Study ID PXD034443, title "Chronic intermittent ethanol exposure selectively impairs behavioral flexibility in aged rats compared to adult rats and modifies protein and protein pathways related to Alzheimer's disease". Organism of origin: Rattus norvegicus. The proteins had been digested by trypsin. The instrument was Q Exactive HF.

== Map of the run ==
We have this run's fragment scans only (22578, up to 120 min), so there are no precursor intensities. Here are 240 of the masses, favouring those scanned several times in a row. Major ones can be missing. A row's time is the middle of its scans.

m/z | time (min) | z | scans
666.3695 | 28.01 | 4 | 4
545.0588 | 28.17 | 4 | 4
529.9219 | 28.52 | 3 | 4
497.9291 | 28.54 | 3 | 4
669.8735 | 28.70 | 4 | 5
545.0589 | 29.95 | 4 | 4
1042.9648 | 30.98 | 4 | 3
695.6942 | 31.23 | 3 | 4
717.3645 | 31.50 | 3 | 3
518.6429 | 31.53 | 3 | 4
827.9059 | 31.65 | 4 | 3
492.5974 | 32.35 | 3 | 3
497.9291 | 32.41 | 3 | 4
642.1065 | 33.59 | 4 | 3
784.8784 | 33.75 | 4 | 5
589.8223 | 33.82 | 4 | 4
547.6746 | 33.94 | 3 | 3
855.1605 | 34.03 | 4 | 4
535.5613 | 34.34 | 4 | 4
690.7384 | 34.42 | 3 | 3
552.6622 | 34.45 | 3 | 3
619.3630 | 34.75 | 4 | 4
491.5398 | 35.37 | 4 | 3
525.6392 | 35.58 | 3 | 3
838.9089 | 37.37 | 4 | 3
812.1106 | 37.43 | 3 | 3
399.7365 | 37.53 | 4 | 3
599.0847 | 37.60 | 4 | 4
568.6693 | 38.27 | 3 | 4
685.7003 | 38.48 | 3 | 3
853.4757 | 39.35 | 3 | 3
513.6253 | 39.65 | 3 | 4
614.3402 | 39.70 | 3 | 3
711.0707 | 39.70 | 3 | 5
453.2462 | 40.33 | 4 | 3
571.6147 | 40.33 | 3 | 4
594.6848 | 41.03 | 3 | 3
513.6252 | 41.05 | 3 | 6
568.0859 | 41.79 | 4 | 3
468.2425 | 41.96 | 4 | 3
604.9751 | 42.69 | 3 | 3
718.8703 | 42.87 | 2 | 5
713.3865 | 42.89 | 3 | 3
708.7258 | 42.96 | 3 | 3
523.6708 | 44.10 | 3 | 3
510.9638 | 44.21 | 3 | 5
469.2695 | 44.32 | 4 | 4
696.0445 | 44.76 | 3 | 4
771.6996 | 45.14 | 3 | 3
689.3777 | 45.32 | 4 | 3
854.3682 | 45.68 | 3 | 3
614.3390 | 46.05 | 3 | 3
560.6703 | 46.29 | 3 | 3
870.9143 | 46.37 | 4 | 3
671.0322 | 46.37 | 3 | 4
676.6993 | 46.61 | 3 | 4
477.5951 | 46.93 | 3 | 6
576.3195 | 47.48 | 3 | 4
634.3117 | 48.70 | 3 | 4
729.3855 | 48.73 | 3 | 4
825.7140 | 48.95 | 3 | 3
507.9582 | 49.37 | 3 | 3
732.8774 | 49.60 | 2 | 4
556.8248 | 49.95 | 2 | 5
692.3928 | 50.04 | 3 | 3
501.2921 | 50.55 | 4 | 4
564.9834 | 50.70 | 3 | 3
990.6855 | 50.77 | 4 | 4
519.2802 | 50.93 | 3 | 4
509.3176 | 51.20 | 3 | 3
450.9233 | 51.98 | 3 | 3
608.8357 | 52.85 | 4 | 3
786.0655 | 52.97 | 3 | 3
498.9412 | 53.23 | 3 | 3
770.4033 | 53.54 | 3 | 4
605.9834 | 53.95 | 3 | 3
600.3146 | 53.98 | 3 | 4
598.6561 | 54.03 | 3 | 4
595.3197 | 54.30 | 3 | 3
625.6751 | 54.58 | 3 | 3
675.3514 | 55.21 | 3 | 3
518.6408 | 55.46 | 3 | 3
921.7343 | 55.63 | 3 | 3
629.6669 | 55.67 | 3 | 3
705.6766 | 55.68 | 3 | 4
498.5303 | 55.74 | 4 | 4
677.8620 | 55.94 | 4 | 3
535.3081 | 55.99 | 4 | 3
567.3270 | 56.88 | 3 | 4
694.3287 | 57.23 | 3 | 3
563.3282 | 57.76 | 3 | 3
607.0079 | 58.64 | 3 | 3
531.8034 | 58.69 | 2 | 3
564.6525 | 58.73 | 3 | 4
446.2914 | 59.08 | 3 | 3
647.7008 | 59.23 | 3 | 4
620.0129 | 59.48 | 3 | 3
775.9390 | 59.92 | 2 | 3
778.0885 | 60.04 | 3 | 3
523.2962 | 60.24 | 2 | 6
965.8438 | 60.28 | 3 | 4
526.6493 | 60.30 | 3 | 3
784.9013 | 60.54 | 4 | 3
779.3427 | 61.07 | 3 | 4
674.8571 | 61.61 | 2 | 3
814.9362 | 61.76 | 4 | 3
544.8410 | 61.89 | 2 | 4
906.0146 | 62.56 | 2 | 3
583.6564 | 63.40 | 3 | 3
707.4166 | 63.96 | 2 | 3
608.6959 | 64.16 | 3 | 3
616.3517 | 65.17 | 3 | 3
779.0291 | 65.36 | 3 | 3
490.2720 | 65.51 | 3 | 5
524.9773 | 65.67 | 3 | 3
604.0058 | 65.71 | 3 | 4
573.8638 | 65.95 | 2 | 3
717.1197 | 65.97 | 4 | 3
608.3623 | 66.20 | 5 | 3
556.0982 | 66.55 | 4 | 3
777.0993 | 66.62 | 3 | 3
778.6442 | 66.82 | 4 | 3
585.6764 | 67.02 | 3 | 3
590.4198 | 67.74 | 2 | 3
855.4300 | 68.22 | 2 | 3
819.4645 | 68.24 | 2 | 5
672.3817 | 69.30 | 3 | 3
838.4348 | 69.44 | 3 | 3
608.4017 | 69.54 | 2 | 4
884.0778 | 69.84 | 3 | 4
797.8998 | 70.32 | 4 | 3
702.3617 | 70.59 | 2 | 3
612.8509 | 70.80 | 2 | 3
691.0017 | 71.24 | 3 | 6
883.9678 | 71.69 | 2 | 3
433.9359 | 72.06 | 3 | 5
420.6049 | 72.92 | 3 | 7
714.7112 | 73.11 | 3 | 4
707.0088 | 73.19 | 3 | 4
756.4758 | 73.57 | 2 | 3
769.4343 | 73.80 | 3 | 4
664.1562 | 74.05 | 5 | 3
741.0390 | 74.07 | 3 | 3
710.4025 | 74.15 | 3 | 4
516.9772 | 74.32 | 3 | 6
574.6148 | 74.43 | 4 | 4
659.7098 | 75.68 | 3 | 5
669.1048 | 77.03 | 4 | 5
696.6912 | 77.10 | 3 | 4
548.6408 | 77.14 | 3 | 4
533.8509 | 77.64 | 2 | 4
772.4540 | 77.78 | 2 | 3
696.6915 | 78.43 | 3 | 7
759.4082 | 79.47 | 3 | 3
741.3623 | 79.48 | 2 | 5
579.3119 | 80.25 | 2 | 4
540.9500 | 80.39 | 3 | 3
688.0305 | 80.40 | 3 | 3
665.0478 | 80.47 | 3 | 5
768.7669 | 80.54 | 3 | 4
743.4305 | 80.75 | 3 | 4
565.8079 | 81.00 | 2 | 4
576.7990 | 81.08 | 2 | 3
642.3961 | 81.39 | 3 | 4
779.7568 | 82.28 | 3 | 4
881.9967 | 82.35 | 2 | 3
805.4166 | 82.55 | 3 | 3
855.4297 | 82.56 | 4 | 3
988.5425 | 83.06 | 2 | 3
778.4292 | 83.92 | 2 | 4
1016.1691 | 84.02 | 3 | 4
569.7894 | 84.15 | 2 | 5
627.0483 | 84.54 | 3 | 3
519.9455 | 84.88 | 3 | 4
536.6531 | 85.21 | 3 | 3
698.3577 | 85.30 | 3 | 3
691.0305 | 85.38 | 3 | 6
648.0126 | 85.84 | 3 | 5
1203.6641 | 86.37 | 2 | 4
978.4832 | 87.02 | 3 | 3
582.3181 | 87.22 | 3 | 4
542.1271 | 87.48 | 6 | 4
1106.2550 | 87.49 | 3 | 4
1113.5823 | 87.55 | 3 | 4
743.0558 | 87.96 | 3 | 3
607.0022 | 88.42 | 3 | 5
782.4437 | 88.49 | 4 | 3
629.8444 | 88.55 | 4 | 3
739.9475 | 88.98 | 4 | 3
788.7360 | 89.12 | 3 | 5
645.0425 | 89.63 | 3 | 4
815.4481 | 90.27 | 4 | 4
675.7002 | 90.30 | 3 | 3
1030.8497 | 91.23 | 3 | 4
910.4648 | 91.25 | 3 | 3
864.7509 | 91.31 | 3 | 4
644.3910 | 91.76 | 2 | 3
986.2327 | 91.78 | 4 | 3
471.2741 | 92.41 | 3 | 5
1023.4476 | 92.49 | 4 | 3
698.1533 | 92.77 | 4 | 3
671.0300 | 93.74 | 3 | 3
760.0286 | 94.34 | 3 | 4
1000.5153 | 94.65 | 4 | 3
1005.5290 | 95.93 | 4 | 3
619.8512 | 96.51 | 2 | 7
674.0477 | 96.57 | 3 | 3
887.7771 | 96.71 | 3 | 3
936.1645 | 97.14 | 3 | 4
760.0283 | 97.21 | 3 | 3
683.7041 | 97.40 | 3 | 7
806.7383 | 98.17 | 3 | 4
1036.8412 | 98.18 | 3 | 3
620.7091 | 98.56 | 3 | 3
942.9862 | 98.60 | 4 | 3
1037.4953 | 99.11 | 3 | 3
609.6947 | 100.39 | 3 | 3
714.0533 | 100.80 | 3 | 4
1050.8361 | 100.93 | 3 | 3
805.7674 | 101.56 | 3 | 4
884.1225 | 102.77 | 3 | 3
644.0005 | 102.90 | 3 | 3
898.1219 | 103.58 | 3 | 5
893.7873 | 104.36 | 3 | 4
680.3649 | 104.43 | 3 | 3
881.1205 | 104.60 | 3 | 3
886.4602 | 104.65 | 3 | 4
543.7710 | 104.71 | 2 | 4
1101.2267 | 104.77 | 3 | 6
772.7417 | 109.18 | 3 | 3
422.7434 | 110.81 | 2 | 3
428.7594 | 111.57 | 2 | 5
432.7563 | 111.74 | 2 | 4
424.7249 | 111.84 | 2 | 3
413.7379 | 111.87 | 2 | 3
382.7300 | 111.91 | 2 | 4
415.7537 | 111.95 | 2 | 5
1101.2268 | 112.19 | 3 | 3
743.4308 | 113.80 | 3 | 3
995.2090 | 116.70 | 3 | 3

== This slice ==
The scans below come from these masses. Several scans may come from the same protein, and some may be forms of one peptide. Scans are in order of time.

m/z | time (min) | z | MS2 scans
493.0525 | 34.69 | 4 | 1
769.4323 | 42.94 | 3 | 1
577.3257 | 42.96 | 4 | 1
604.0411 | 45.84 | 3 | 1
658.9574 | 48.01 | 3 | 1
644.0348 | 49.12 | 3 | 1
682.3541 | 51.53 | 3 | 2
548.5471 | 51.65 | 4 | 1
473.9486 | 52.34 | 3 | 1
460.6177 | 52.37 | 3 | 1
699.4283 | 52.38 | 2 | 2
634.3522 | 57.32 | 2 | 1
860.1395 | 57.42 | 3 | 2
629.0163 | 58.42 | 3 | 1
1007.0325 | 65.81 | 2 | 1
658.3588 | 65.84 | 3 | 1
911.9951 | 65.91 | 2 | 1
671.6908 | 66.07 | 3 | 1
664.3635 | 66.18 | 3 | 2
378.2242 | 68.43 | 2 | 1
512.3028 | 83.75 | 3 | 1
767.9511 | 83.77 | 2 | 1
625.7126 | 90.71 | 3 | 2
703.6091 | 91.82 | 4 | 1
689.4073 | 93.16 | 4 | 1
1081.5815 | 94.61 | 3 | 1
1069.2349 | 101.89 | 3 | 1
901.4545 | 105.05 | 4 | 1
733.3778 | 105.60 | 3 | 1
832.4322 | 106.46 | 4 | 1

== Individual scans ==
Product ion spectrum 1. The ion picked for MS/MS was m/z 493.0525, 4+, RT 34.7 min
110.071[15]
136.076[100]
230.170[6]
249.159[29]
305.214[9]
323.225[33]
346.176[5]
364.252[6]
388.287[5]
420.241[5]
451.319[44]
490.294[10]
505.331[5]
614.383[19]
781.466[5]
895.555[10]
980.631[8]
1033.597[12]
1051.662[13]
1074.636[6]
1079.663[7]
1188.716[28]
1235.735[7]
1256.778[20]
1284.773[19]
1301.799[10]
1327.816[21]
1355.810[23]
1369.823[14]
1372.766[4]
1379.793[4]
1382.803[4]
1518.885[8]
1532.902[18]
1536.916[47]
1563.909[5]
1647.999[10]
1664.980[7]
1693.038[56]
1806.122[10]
Match: (tmtpro)-YISIHRPLAYK(tmtpro) (firm)
Peaks accounted for:
- immonium H, 110.071
- immonium Y, 136.076
- cleaved tag, 305.214
- y1, 451.319
- y2, 614.383
- y5, 895.555
- y6, 1051.662
- b6, 1074.636
- y7, 1188.716
- a8, 1256.778
- b8, 1284.773
- y8, 1301.799
- a9, 1327.816
- b9, 1355.810
- b10, 1518.885

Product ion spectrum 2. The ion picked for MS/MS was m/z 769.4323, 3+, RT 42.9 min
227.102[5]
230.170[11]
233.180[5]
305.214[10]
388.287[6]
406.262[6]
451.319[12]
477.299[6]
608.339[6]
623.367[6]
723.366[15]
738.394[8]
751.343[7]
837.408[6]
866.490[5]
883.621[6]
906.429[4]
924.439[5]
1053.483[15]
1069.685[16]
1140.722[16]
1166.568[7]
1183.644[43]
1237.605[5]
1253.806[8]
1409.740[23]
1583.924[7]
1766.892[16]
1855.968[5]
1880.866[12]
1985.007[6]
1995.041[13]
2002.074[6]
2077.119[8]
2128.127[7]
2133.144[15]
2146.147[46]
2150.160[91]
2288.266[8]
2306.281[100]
Match: (tmtpro)-TAMDNSEIAGEK(tmtpro)K(tmtpro) (firm)
Peaks accounted for:
- cleaved tag, 305.214
- b1, 406.262
- y1, 451.319
- b2, 477.299
- b3, 608.339
- b4, 723.366
- b5, 837.408
- y2, 883.621
- b6-H2O, 906.429
- b6, 924.439
- b7, 1053.483
- y4, 1069.685
- y5, 1140.722
- b8, 1166.568
- b9, 1237.605
- y6, 1253.806
- y9, 1583.924
- b12, 1855.968
- parent, 2306.281

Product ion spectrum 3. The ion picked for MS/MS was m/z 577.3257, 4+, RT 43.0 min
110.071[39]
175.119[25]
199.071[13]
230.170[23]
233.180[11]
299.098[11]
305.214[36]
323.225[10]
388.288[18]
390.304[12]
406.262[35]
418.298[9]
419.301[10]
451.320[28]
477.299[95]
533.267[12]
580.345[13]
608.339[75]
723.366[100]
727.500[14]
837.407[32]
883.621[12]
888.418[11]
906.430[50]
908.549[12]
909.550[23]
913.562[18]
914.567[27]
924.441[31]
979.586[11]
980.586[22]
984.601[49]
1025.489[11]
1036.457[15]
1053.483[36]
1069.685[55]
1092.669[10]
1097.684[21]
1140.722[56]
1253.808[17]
Same neutral mass as scan 2, at another charge and at about the same time. Recurring here: scan 2's b5, b6, b7, y1, y2, y4, y5 and y6.
Match: (tmtpro)-TAMDNSEIAGEK(tmtpro)K(tmtpro) (firm)
Peaks accounted for:
- cleaved tag, 305.214
- b1, 406.262
- y1, 451.320
- b2, 477.299
- a3, 580.345
- b3, 608.339
- b4, 723.366
- b5, 837.407
- y2, 883.621
- b6-H2O, 906.430
- b6, 924.441
- a7, 1025.489
- b7-NH3, 1036.457
- b7, 1053.483
- y4, 1069.685
- y5, 1140.722
- y6, 1253.808

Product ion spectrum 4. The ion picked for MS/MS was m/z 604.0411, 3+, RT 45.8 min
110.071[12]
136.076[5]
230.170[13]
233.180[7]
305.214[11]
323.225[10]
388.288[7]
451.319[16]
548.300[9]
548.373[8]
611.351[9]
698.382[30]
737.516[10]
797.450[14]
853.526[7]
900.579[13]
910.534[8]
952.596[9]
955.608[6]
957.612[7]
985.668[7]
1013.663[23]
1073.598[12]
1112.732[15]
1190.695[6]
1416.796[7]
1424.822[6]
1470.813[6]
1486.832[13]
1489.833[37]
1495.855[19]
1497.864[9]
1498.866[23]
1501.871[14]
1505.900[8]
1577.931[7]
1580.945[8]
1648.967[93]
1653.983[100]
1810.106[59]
Match: (tmtpro)-K(tmtpro)YLVSC(cam)K(tmtpro) (firm)
Peaks accounted for:
- immonium Y, 136.076
- cleaved tag, 305.214
- y1, 451.319
- y2, 611.351
- y3, 698.382
- b1, 737.516
- y4, 797.450
- b2, 900.579
- y5, 910.534
- a3, 985.668
- b3, 1013.663
- y6, 1073.598
- b4, 1112.732
- parent, 1810.106

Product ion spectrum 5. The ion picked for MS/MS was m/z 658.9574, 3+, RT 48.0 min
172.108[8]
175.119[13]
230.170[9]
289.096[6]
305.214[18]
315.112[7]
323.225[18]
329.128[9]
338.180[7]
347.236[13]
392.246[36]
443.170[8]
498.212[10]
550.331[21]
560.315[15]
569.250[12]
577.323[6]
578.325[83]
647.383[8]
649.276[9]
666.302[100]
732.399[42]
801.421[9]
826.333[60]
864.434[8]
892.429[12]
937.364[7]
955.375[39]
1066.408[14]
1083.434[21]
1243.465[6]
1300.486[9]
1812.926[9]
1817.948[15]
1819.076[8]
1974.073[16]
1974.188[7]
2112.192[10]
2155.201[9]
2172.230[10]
Match: (tmtpro)-SWPGC(cam)QEC(cam)PAC(cam)YR (firm)
Peaks accounted for:
- y1, 175.119
- internal-C(cam)Q, 289.096
- cleaved tag, 305.214
- internal-PGC(cam), 315.112
- internal-C(cam)PA, 329.128
- y2, 338.180
- b1, 392.246
- internal-PGC(cam)Q, 443.170
- y3, 498.212
- a2, 550.331
- b2-H2O, 560.315
- y4, 569.250
- b2, 578.325
- a3, 647.383
- y5-NH3, 649.276
- y5, 666.302
- b4, 732.399
- y6, 826.333
- a5, 864.434
- b5, 892.429
- y7-H2O, 937.364
- y7, 955.375
- y8-NH3, 1066.408
- y8, 1083.434
- y9, 1243.465
- y10, 1300.486

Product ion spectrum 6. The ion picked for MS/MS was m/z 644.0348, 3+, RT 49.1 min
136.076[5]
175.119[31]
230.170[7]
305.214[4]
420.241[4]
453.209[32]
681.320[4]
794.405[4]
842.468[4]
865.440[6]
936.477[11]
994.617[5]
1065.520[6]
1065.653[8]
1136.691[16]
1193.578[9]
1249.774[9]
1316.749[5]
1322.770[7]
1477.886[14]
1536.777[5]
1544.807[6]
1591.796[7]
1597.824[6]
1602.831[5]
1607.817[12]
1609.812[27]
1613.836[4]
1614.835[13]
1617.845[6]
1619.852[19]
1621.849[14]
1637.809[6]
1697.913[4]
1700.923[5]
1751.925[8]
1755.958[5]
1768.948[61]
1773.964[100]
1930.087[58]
Match: (tmtpro)-K(tmtpro)QEAAILDYDR (firm)
Peaks accounted for:
- immonium Y, 136.076
- y1, 175.119
- cleaved tag, 305.214
- y3, 453.209
- y5, 681.320
- y6, 794.405
- y7, 865.440
- y8, 936.477
- b3, 994.617
- y9, 1065.520
- b4, 1065.653
- b5, 1136.691
- y10, 1193.578
- b6, 1249.774
- b8, 1477.886
- parent, 1930.087

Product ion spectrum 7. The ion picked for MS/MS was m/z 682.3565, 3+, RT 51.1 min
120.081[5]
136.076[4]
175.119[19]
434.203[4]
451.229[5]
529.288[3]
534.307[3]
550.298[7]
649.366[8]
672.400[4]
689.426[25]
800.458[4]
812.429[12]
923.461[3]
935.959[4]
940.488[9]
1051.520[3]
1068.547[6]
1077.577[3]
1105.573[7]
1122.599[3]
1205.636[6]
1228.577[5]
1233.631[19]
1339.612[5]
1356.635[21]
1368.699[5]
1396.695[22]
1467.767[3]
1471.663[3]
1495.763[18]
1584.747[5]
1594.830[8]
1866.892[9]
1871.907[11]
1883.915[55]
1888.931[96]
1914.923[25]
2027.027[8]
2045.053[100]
Match: (tmtpro)-RLDQC(cam)QQYVVFER (firm)
Peaks accounted for:
- immonium F, 120.081
- immonium Y, 136.076
- y1, 175.119
- y3-NH3, 434.203
- y3, 451.229
- y4, 550.298
- y5, 649.366
- b3-NH3, 672.400
- b3, 689.426
- b4-NH3, 800.458
- y6, 812.429
- y7-NH3, 923.461
- y7, 940.488
- y8-NH3, 1051.520
- y8, 1068.547
- a6, 1077.577
- b6, 1105.573
- a7, 1205.636
- y9, 1228.577
- b7, 1233.631
- y10-NH3, 1339.612
- y10, 1356.635
- a8, 1368.699
- b8, 1396.695
- a9, 1467.767
- y11, 1471.663
- b9, 1495.763
- y12, 1584.747
- b10, 1594.830
- parent, 2045.053

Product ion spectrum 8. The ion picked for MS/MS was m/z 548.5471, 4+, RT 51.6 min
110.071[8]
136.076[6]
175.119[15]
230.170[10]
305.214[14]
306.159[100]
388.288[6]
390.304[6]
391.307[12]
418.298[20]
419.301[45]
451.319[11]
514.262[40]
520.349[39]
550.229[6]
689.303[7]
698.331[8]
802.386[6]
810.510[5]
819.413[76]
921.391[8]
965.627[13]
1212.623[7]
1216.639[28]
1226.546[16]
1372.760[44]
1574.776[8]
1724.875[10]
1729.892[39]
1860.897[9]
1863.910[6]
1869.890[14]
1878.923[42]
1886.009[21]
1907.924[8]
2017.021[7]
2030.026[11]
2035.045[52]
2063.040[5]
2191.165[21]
Match: (tmtpro)-LK(tmtpro)DYEDLREDMR (firm)
Peaks accounted for:
- immonium Y, 136.076
- y1, 175.119
- cleaved tag, 305.214
- y2, 306.159
- a1, 390.304
- b1, 418.298
- internal-EDLR, 514.262
- y4, 550.229
- y5-NH3, 689.303
- y6-NH3, 802.386
- y6, 819.413
- b3, 965.627
- y9, 1226.546
- b6, 1372.760
- b10, 1886.009
- parent, 2191.165

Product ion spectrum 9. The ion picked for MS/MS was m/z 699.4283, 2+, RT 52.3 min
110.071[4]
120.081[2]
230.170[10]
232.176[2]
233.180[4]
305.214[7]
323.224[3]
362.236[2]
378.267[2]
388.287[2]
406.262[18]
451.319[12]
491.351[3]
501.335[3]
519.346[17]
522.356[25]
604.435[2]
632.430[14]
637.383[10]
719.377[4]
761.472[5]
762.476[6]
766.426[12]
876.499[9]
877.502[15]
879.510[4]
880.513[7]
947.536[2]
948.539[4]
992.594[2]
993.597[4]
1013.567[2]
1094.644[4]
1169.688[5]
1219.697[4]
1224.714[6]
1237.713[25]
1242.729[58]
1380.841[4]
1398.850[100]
Match: (tmtpro)-TIIEDAK(tmtpro) (firm)
Peaks accounted for:
- cleaved tag, 305.214
- a1, 378.267
- b1, 406.262
- y1, 451.319
- a2, 491.351
- b2-H2O, 501.335
- b2, 519.346
- y2, 522.356
- a3, 604.435
- b3, 632.430
- y3, 637.383
- b4, 761.472
- y4, 766.426
- b5, 876.499
- y5, 879.510
- b6, 947.536
- y6, 992.594

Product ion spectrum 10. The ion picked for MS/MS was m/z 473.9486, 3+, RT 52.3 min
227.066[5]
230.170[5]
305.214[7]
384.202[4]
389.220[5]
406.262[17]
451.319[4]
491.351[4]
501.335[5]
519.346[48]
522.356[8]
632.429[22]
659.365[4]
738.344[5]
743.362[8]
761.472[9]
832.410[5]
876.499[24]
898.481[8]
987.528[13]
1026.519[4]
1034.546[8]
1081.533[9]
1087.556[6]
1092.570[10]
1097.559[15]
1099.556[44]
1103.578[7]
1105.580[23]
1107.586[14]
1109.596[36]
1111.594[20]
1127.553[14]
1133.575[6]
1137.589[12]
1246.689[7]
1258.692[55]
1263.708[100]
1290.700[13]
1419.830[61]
Relative to scan 9, the neutral mass is about 21.98 Da heavier. The peaks in common include scan 9's b1, b2, b3, b4, y1 and y2. Shifted by that mass: that scan's b5 to 898.481, y3 to 659.365.
Match: (tmtpro)-TIIEDAK(tmtpro) with a sodium ion in place of a proton (+21.982 Da) (unlocalised) (good)
Peaks accounted for:
- cleaved tag, 305.214
- b1, 406.262
- y1, 451.319
- a2, 491.351
- b2-H2O, 501.335
- b2, 519.346
- y2, 522.356
- b3, 632.429
- y3, 659.365
- b4, 761.472
- b5, 898.481
- parent, 1419.830

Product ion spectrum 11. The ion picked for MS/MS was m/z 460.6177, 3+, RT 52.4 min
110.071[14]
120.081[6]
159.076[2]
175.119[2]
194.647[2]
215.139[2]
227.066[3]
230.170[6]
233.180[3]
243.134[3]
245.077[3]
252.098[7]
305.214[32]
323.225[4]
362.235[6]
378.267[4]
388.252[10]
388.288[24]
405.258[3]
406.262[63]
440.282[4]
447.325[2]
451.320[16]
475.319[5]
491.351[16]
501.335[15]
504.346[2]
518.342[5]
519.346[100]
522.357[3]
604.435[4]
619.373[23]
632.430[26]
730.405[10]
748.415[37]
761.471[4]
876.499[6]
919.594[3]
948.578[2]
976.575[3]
Against scan 9, this peptide measures about 18.01 Da lighter. Recurring here: scan 9's b1, b2, b3, b4, y1 and y2. Shifted by that mass: scan 9's y3 to 619.373, y4 to 748.415.
Match: (tmtpro)-TIIED(-h2o)AK(tmtpro) (fair)
Peaks accounted for:
- internal-IE-CO, 215.139
- internal-ED(-h2o), 227.066
- internal-IE, 243.134
- cleaved tag, 305.214
- a1, 378.267
- b1, 406.262
- y1, 451.320
- a2, 491.351
- b2-H2O, 501.335
- y2-H2O, 504.346
- b2, 519.346
- y2, 522.357
- a3, 604.435
- y3, 619.373
- b3, 632.430
- y4-H2O, 730.405
- y4, 748.415
- b4, 761.471

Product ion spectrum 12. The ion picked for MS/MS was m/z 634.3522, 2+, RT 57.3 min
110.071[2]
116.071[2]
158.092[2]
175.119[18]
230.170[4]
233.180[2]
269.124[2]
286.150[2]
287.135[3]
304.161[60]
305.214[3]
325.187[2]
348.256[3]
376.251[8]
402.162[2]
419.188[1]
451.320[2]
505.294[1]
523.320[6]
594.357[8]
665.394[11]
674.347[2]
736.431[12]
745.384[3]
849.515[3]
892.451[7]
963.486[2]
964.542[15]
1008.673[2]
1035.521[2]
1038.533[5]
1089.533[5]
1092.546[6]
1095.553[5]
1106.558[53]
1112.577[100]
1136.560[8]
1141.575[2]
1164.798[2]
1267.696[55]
Match: (tmtpro)-AFAAALDER (firm)
Peaks accounted for:
- y1-NH3, 158.092
- y1, 175.119
- y2-H2O, 286.150
- y2-NH3, 287.135
- y2, 304.161
- cleaved tag, 305.214
- a1, 348.256
- b1, 376.251
- y3-NH3, 402.162
- y3, 419.188
- b2, 523.320
- b3, 594.357
- b4, 665.394
- y6, 674.347
- b5, 736.431
- y7, 745.384
- b6, 849.515
- y8, 892.451
- b7, 964.542
- parent, 1267.696

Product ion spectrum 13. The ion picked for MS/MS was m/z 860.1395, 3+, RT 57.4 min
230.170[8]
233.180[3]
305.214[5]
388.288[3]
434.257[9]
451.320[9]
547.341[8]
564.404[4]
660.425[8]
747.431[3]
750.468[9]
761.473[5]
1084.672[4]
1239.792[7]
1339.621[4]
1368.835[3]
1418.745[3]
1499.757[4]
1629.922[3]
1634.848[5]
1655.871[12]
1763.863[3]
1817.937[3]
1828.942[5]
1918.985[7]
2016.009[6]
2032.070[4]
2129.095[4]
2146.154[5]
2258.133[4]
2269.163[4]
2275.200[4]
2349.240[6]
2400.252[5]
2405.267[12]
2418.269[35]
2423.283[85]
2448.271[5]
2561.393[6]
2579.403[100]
Match: (tmtpro)-ELLTC(cam)C(cam)EEGK(tmtpro)GELK(tmtpro) (tentative); else (tmtpro)-ELLTC(cam)C(cam)EEGK(tmtpro)GEIK(tmtpro) (tentative)
The I/L forms fit the peaks equally well.
Peaks accounted for (best match):
- cleaved tag, 305.214
- b1, 434.257
- y1, 451.320
- b2, 547.341
- y2, 564.404
- b3, 660.425
- y4, 750.468
- b4, 761.473
- y6, 1239.792
- b8, 1339.621
- y7, 1368.835
- y10, 1817.937
- b10, 1828.942
- y11, 1918.985
- y12, 2032.070

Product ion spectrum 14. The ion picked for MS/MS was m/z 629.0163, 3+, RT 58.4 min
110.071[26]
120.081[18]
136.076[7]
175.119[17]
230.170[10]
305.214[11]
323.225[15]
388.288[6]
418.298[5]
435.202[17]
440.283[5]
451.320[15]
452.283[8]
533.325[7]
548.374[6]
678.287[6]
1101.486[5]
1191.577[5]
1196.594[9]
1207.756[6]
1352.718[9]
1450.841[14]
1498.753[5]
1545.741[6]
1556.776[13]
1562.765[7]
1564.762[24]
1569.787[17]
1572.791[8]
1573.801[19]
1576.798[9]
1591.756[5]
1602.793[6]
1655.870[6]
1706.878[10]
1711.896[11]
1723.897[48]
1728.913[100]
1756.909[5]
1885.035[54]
Match: (tmtpro)-IDK(tmtpro)LEQDMER (good)
Peaks accounted for:
- y1, 175.119
- cleaved tag, 305.214
- b1, 418.298
- y3, 435.202
- b2, 533.325
- y5, 678.287
- b5, 1207.756
- y8, 1352.718
- b7, 1450.841
- parent, 1885.035

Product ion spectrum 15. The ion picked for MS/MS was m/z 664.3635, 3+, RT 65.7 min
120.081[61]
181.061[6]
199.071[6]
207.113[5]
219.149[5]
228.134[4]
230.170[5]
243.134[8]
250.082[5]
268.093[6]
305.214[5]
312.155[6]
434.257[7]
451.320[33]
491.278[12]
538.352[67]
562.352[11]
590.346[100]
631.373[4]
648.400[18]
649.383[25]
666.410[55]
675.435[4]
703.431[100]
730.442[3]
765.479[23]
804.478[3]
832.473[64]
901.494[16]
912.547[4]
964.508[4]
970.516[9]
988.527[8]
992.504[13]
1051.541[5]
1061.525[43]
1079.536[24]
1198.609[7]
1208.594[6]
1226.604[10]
Match: (tmtpro)-EGVIEC(cam)SFVQSK(tmtpro) (firm)
Peaks accounted for:
- immonium F, 120.081
- internal-VQ, 228.134
- internal-IE, 243.134
- cleaved tag, 305.214
- b1, 434.257
- y1, 451.320
- b2, 491.278
- y2, 538.352
- a3, 562.352
- b3, 590.346
- y3-H2O, 648.400
- y3-NH3, 649.383
- y3, 666.410
- a4, 675.435
- b4, 703.431
- y4, 765.479
- a5, 804.478
- b5, 832.473
- y5, 912.547
- a6, 964.508
- b6, 992.504
- a7, 1051.541
- b7-H2O, 1061.525
- b7, 1079.536
- a8, 1198.609
- b8-H2O, 1208.594
- b8, 1226.604

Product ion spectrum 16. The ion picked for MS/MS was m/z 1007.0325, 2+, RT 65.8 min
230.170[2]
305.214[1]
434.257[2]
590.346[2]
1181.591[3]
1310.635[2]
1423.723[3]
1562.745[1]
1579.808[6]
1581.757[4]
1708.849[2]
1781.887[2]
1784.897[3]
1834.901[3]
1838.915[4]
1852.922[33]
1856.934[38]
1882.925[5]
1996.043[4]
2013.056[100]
Match: (tmtpro)-EGVIEC(cam)SFVQSK(tmtpro), carrying a sodium ion in place of a proton (+21.982 Da) at an undetermined site (tentative)
Peaks accounted for:
- cleaved tag, 305.214
- b1, 434.257
- b3, 590.346
- y8, 1310.635
- y9, 1423.723
- b11, 1562.745
- y11, 1579.808
- parent, 2013.056

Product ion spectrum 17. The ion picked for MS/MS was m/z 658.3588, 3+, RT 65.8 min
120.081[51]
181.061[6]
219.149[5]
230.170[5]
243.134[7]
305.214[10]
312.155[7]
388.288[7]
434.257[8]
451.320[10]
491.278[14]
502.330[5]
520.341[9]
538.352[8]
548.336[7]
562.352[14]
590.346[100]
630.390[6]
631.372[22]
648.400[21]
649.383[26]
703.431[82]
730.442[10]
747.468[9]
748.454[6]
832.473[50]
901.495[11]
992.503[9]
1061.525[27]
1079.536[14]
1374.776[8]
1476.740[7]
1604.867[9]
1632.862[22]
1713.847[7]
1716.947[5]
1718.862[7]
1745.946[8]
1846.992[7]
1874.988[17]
Relative to scan 15, this peptide measures about 18.01 Da lighter. Recurring here: scan 15's b1, b2, b3, b4, b5, b6, b7 and y1. Moved by the same mass: scan 15's y2 to 520.341, y3 to 648.400, y4 to 747.468.
Match: (tmtpro)-EGVIEC(cam)SFVQS(-h2o)K(tmtpro) (good)
Peaks accounted for:
- immonium F, 120.081
- internal-IE, 243.134
- cleaved tag, 305.214
- b1, 434.257
- y1, 451.320
- b2, 491.278
- y2-H2O, 502.330
- y2, 520.341
- a3, 562.352
- b3, 590.346
- y3-H2O, 630.390
- y3-NH3, 631.372
- y3, 648.400
- b4, 703.431
- y4-NH3, 730.442
- y4, 747.468
- b5, 832.473
- b6, 992.503
- b7-H2O, 1061.525
- b7, 1079.536

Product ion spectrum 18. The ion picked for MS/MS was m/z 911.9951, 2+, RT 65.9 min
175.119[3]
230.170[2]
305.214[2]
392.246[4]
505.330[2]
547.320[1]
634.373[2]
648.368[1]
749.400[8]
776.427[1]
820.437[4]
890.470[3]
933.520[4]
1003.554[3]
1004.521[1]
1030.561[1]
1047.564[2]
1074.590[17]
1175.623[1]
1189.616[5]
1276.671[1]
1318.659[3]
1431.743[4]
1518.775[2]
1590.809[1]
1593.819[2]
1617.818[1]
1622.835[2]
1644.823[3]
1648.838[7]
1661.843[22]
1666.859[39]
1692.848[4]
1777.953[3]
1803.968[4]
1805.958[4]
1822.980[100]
Match: (tmtpro)-SLEDALNQTATVTR (firm)
Peaks accounted for:
- y1, 175.119
- cleaved tag, 305.214
- b1, 392.246
- b2, 505.330
- y5, 547.320
- b3, 634.373
- y6, 648.368
- b4, 749.400
- y7, 776.427
- b5, 820.437
- y8, 890.470
- b6, 933.520
- y9, 1003.554
- b7, 1047.564
- y10, 1074.590
- b8, 1175.623
- y11, 1189.616
- b9, 1276.671
- y12, 1318.659
- y13, 1431.743
- parent, 1822.980

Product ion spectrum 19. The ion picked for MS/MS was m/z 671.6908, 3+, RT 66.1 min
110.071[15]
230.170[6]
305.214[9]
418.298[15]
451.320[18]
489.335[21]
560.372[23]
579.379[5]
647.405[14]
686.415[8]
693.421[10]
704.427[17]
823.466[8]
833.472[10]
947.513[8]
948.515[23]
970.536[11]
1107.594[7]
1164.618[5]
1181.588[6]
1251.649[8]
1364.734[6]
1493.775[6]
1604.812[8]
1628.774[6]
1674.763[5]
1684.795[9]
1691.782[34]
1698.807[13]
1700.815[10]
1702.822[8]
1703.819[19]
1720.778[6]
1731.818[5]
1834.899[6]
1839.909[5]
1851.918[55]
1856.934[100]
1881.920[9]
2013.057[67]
Match: (tmtpro)-EGVIEC(cam)SFVQSK(tmtpro) and a sodium ion in place of a proton (+21.982 Da), position not fixed by the fragments (tentative)
Peaks accounted for:
- cleaved tag, 305.214
- y1, 451.320
- parent, 2013.057

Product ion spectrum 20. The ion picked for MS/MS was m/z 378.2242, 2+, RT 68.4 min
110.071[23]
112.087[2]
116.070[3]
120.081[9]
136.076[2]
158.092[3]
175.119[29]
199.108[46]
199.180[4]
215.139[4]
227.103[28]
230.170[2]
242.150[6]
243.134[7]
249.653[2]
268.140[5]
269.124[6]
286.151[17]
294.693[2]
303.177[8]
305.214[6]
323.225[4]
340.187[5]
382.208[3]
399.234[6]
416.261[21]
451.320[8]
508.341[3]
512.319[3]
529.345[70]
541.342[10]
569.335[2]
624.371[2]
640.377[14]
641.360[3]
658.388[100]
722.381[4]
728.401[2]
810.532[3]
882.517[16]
Match: (ac)-SPLLGAR (tentative); else (ac)-SPILGAR (tentative)
The I/L forms fit the peaks equally well.
Peaks accounted for (best match):
- immonium R-NH3, 112.087
- y1-NH3, 158.092
- y1, 175.119
- a2, 199.108
- b2, 227.103
- internal-LGA, 242.150
- y3-NH3, 286.151
- y3, 303.177
- b3, 340.187
- y4-NH3, 399.234
- y4, 416.261
- y5-NH3, 512.319
- y5, 529.345

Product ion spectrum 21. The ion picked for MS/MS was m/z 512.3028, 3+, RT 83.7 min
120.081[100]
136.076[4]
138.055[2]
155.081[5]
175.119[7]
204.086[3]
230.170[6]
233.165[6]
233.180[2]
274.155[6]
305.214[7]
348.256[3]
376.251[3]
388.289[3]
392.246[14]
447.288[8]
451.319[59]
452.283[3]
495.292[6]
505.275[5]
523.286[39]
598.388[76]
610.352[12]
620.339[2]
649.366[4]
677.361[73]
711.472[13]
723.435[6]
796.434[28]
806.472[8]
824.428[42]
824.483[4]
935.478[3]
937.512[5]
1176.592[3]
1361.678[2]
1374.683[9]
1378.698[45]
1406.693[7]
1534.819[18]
Match: (tmtpro)-SMPGFLFK(tmtpro) (firm)
Peaks accounted for:
- immonium F, 120.081
- internal-PG, 155.081
- cleaved tag, 305.214
- b1, 392.246
- y1, 451.319
- a2, 495.292
- b2-H2O, 505.275
- b2, 523.286
- y2, 598.388
- b3, 620.339
- a4, 649.366
- b4, 677.361
- y3, 711.472
- a5, 796.434
- b5, 824.428
- b6, 937.512

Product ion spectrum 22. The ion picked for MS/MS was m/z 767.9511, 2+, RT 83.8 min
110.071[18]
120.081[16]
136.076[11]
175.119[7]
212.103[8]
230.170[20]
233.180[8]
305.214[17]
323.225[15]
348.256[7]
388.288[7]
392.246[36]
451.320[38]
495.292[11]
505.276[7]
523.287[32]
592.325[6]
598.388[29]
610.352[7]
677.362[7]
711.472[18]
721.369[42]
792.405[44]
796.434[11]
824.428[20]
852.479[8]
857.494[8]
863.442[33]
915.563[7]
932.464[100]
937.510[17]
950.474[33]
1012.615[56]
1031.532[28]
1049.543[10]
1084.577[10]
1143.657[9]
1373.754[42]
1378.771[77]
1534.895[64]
The same neutral mass as scan 21, at another charge and at about the same time. Shared peaks include that scan's b1, b2, b4, b5, b6, y1, y2 and y3.
Match: (tmtpro)-SMPGFLFK(tmtpro) (firm)
Peaks accounted for:
- immonium F, 120.081
- cleaved tag, 305.214
- b1, 392.246
- y1, 451.320
- a2, 495.292
- b2-H2O, 505.276
- b2, 523.287
- y2, 598.388
- b4, 677.362
- y3, 711.472
- a5, 796.434
- b5, 824.428
- y5, 915.563
- b6, 937.510
- y6, 1012.615
- b7, 1084.577
- y7, 1143.657
- parent, 1534.895

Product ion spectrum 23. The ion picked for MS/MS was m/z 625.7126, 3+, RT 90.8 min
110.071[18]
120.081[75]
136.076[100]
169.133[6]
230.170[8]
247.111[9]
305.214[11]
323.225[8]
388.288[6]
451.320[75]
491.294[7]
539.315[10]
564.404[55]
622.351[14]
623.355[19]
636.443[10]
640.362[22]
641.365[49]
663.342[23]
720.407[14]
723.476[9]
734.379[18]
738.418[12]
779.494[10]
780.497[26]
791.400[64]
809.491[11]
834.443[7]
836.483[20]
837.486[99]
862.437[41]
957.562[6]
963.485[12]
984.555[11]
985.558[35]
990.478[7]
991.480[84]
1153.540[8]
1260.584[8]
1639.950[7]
Match: (tmtpro)-SFTPVFLGSALK(tmtpro) (firm)
Peaks accounted for:
- immonium F, 120.081
- cleaved tag, 305.214
- y1, 451.320
- b2, 539.315
- y2, 564.404
- b3-H2O, 622.351
- b3, 640.362
- y5, 779.494
- b5, 836.483

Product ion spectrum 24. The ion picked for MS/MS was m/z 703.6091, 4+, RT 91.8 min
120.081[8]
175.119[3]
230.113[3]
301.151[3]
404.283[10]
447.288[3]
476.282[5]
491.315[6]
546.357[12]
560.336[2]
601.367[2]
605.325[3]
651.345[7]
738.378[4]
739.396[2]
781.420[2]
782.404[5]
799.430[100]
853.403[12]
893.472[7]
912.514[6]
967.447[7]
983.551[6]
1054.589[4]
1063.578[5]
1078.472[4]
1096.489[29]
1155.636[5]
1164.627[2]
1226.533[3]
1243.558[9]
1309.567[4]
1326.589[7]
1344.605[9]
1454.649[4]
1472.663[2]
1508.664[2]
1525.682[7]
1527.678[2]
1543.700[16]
Match: (tmtpro)-VSC(cam)SDNEFTQALTAAIPPESLTR (firm)
Peaks accounted for:
- immonium F, 120.081
- y1, 175.119
- internal-TQ, 230.113
- internal-TQA, 301.151
- b1, 404.283
- y4, 476.282
- b2, 491.315
- y5, 605.325
- b3, 651.345
- b4, 738.378
- y7-H2O, 781.420
- y7-NH3, 782.404
- y7, 799.430
- b5, 853.403
- y8, 912.514
- b6, 967.447
- y9, 983.551
- y10, 1054.589
- b7-H2O, 1078.472
- b7, 1096.489
- y11, 1155.636
- b8-NH3, 1226.533
- b8, 1243.558
- b9-H2O, 1326.589
- b9, 1344.605
- b10-H2O, 1454.649
- b10, 1472.663
- b11-H2O, 1525.682
- b11, 1543.700

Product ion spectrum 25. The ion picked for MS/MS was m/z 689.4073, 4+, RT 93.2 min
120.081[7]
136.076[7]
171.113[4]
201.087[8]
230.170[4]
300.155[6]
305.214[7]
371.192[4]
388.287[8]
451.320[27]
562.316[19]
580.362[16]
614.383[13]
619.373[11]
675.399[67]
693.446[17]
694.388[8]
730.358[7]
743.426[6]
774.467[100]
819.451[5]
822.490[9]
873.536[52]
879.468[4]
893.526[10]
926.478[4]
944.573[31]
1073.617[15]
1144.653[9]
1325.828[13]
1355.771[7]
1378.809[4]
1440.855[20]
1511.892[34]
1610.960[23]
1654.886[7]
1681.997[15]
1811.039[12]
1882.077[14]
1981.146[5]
Match: (tmtpro)-DAALVVAEAVADK(tmtpro)AELEK(tmtpro) (firm)
Peaks accounted for:
- internal-VA, 171.113
- internal-AE, 201.087
- internal-VAE, 300.155
- cleaved tag, 305.214
- internal-VAEA, 371.192
- y1, 451.320
- b3, 562.316
- y2, 580.362
- internal-ADK(tmtpro), 619.373
- b4, 675.399
- y3, 693.446
- b5, 774.467
- y4, 822.490
- b6, 873.536
- y5, 893.526
- b7, 944.573
- b8, 1073.617
- b9, 1144.653
- y6, 1325.828
- y7, 1440.855
- y8, 1511.892
- y9, 1610.960
- y10, 1681.997
- y11, 1811.039
- y12, 1882.077
- y13, 1981.146

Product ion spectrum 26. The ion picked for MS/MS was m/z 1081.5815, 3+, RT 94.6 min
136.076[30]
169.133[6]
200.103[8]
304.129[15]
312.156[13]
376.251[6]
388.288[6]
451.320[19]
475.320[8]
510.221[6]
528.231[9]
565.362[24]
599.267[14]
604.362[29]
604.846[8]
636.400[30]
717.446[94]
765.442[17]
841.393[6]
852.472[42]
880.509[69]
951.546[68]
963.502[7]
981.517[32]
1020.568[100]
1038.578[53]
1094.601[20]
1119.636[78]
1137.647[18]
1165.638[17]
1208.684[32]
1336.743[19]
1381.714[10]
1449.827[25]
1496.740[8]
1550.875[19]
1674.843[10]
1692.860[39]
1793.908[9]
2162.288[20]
Match: (tmtpro)-AVEIYASVAQLTPVDSEALESEANK(tmtpro) (firm)
Peaks accounted for:
- immonium Y, 136.076
- internal-AQ, 200.103
- internal-PVD, 312.156
- b1, 376.251
- y1, 451.320
- b2, 475.320
- internal-PVDSE, 528.231
- y2, 565.362
- internal-PVDSEA, 599.267
- b3, 604.362
- y3, 636.400
- b4, 717.446
- y4, 765.442
- y5, 852.472
- b5, 880.509
- b6, 951.546
- y6-H2O, 963.502
- y6, 981.517
- b7-H2O, 1020.568
- b7, 1038.578
- y7, 1094.601
- b8-H2O, 1119.636
- b8, 1137.647
- y8, 1165.638
- b9, 1208.684
- b10, 1336.743
- y10, 1381.714
- b11, 1449.827
- y11, 1496.740
- b12, 1550.875
- y13-H2O, 1674.843
- y13, 1692.860
- y14, 1793.908

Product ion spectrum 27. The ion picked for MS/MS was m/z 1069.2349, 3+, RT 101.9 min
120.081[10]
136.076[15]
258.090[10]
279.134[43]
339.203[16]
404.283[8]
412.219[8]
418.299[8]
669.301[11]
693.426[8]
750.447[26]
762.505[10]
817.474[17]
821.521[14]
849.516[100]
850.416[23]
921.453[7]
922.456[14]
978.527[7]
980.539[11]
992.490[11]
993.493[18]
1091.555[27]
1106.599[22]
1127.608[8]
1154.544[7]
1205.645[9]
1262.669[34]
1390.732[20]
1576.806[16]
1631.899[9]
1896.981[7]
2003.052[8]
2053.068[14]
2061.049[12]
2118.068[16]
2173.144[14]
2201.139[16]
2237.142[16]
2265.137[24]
Match: (tmtpro)-IAGFGVPC(cam)PSVQLWQGIVAAGYGNGQVR (good)
Peaks accounted for:
- immonium F, 120.081
- immonium Y, 136.076
- internal-PSVQ, 412.219
- b1, 418.299
- internal-PC(cam)PSVQ, 669.301
- b4, 693.426
- b5, 750.447
- a6, 821.521
- b6, 849.516
- y8, 850.416
- y9, 921.453
- y10, 992.490
- y11, 1091.555
- b8, 1106.599
- y19, 2003.052

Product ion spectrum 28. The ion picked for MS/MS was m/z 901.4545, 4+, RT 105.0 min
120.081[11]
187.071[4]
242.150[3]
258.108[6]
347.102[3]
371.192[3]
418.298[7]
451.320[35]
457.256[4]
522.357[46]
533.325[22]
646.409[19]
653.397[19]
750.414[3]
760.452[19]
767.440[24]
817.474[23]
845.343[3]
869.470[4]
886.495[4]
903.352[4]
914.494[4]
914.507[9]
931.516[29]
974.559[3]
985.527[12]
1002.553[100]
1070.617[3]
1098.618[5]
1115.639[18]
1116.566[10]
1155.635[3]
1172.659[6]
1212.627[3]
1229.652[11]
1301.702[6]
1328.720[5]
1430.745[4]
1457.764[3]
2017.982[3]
Match: (tmtpro)-LDLNGNALGEEGC(cam)EQLQEVLDSFNMAK(tmtpro) (firm)
Peaks accounted for:
- immonium F, 120.081
- internal-GE, 187.071
- internal-QL, 242.150
- internal-EQ, 258.108
- internal-EGC(cam), 347.102
- internal-EQL, 371.192
- b1, 418.298
- y1, 451.320
- y2, 522.357
- b2, 533.325
- b3, 646.409
- y3, 653.397
- y4-NH3, 750.414
- b4, 760.452
- y4, 767.440
- b5, 817.474
- b6-NH3, 914.494
- y5, 914.507
- b6, 931.516
- a7, 974.559
- b7-NH3, 985.527
- b7, 1002.553
- b8-NH3, 1098.618
- b8, 1115.639
- y7, 1116.566
- b9-NH3, 1155.635
- b9, 1172.659
- y8-NH3, 1212.627
- y8, 1229.652
- b10, 1301.702
- y9, 1328.720
- b11, 1430.745
- y10, 1457.764
- b16, 2017.982

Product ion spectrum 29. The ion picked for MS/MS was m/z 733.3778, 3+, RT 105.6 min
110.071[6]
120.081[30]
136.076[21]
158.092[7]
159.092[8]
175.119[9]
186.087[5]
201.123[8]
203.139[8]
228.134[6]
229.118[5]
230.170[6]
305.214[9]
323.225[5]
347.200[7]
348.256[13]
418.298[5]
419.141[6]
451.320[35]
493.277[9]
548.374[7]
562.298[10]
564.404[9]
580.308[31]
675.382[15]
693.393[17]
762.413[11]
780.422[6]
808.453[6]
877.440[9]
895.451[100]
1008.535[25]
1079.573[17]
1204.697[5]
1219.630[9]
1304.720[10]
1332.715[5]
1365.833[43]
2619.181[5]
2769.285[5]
Match: (tmtpro)-GMSISDLAGTLSTDDLNAL (good)
Peaks accounted for:
- internal-NA-CO, 158.092
- internal-NA, 186.087
- internal-SI, 201.123
- y2, 203.139
- internal-LN, 228.134
- internal-DL, 229.118
- cleaved tag, 305.214
- internal-STDD, 419.141
- b2, 493.277
- b3-H2O, 562.298
- b3, 580.308
- b4-H2O, 675.382
- b4, 693.393
- b5-H2O, 762.413
- b5, 780.422
- b6-H2O, 877.440
- b6, 895.451
- b7, 1008.535
- b8, 1079.573
- b10-H2O, 1219.630
- b11-H2O, 1332.715

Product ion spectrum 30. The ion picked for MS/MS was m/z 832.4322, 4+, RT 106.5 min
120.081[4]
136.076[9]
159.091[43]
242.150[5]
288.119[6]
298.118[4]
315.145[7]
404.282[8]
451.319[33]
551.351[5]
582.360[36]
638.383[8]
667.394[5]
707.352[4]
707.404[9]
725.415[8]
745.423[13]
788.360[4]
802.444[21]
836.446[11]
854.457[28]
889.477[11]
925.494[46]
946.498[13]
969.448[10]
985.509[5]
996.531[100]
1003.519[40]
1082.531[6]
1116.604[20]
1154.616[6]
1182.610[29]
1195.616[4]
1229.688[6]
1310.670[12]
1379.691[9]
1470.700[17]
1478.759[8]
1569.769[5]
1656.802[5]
Match: (tmtpro)-VFSSEAAWQC(cam)VSEALQILGGSGYMK(tmtpro) (firm)
Peaks accounted for:
- immonium F, 120.081
- immonium Y, 136.076
- immonium W, 159.091
- internal-LQ, 242.150
- internal-SEA, 288.119
- internal-WQ, 315.145
- b1, 404.282
- y1, 451.319
- b2, 551.351
- y2, 582.360
- b3, 638.383
- b4-H2O, 707.404
- b4, 725.415
- y3, 745.423
- y4, 802.444
- b5-H2O, 836.446
- b5, 854.457
- y5, 889.477
- b6, 925.494
- y6, 946.498
- y7-H2O, 985.509
- b7, 996.531
- y7, 1003.519
- y8, 1116.604
- a8, 1154.616
- b8, 1182.610
- y9, 1229.688
- b9, 1310.670
- b10, 1470.700
- b11, 1569.769
- b12, 1656.802

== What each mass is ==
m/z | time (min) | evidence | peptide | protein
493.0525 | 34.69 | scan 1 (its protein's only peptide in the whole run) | (tmtpro)-YISIHRPLAYK(tmtpro) | Cnr1 (rests on one peptide)
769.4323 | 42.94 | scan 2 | (tmtpro)-TAMDNSEIAGEK(tmtpro)K(tmtpro) | Immt
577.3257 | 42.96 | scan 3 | (tmtpro)-TAMDNSEIAGEK(tmtpro)K(tmtpro) | Immt
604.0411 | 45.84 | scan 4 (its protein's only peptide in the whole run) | (tmtpro)-K(tmtpro)YLVSC(cam)K(tmtpro) | Acot11 (rests on one peptide)
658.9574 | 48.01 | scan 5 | (tmtpro)-SWPGC(cam)QEC(cam)PAC(cam)YR | Lamc1
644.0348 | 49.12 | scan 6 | (tmtpro)-K(tmtpro)QEAAILDYDR | Lamc1
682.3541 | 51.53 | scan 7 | (tmtpro)-RLDQC(cam)QQYVVFER | Trio (or a close relative)
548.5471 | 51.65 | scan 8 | (tmtpro)-LK(tmtpro)DYEDLREDMR | Lamc1
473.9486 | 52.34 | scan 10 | (tmtpro)-TIIEDAK(tmtpro) with a sodium ion in place of a proton (+21.982 Da); the site is not settled | Immt
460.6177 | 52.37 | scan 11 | (tmtpro)-TIIED(-h2o)AK(tmtpro) (uncertain) | Immt, if the peptide is right
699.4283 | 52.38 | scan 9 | (tmtpro)-TIIEDAK(tmtpro) | Immt
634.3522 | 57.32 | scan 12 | (tmtpro)-AFAAALDER | Trio
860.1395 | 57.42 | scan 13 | (tmtpro)-ELLTC(cam)C(cam)EEGK(tmtpro)GELK(tmtpro) (I or L uncertain) | Trio (or a close relative)
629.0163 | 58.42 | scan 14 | (tmtpro)-IDK(tmtpro)LEQDMER | Zc3h15
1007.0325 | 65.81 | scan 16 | (tmtpro)-EGVIEC(cam)SFVQSK(tmtpro) plus a sodium ion in place of a proton (+21.982 Da), site not determined (only a guess) | Mdh2, if the peptide is right
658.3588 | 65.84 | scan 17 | (tmtpro)-EGVIEC(cam)SFVQS(-h2o)K(tmtpro) | Mdh2
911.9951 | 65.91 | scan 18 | (tmtpro)-SLEDALNQTATVTR | Immt
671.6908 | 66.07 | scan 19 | (tmtpro)-EGVIEC(cam)SFVQSK(tmtpro) with a sodium ion in place of a proton (+21.982 Da) (unlocalised) (only a guess) | Mdh2, if the peptide is right
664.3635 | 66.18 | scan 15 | (tmtpro)-EGVIEC(cam)SFVQSK(tmtpro) | Mdh2
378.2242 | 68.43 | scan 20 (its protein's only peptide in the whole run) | (ac)-SPLLGAR (I or L uncertain) | Ig-like domain-containing protein (A0ABK0LI92) (rests on one peptide)
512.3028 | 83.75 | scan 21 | (tmtpro)-SMPGFLFK(tmtpro) | Trio
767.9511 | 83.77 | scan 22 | (tmtpro)-SMPGFLFK(tmtpro) | Trio
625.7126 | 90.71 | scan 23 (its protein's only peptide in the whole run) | (tmtpro)-SFTPVFLGSALK(tmtpro) | Gfm1 (rests on one peptide)
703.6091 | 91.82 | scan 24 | (tmtpro)-VSC(cam)SDNEFTQALTAAIPPESLTR | Immt
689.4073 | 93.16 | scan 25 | (tmtpro)-DAALVVAEAVADK(tmtpro)AELEK(tmtpro) | Rangap1
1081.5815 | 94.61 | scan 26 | (tmtpro)-AVEIYASVAQLTPVDSEALESEANK(tmtpro) | Lamc1
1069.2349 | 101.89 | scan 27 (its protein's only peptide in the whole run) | (tmtpro)-IAGFGVPC(cam)PSVQLWQGIVAAGYGNGQVR | Wdr54 (rests on one peptide)
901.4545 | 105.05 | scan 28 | (tmtpro)-LDLNGNALGEEGC(cam)EQLQEVLDSFNMAK(tmtpro) | Rangap1
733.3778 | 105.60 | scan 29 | (tmtpro)-GMSISDLAGTLSTDDLNAL | Immt
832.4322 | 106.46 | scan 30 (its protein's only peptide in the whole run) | (tmtpro)-VFSSEAAWQC(cam)VSEALQILGGSGYMK(tmtpro) | Acad9 (rests on one peptide)

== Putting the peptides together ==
- Scans 2, 3, 9, 10, 18, 24 and 29: 5 peptides of MICOS complex subunit Mic60 (Immt, Q3KR86). These scans cover residues 175-188, 210-222, 259-265, 338-356 and 553-575 of its 609 residues. Scan 11 may belong here too.
- Scans 5, 6, 8 and 26: 4 peptides of Laminin subunit gamma-1 (Lamc1, F1MAA7). These scans cover residues 1022-1034, 1262-1286, 1302-1313 and 1565-1575 of its 1607 residues.
- Scans 7, 12, 13, 21 and 22: 4 peptides of Triple functional domain protein (Trio, F1M0Z1). These scans cover residues 432-440, 1133-1145, 1438-1451 and 2209-2216 of its 3100 residues. 2 of the peptides could also come from a close relative.
- Scans 25 and 28: 2 peptides of Ran GTPase-activating protein 1 (Rangap1, A0A0G2K5R3). These scans cover residues 356-400 of its 634 residues.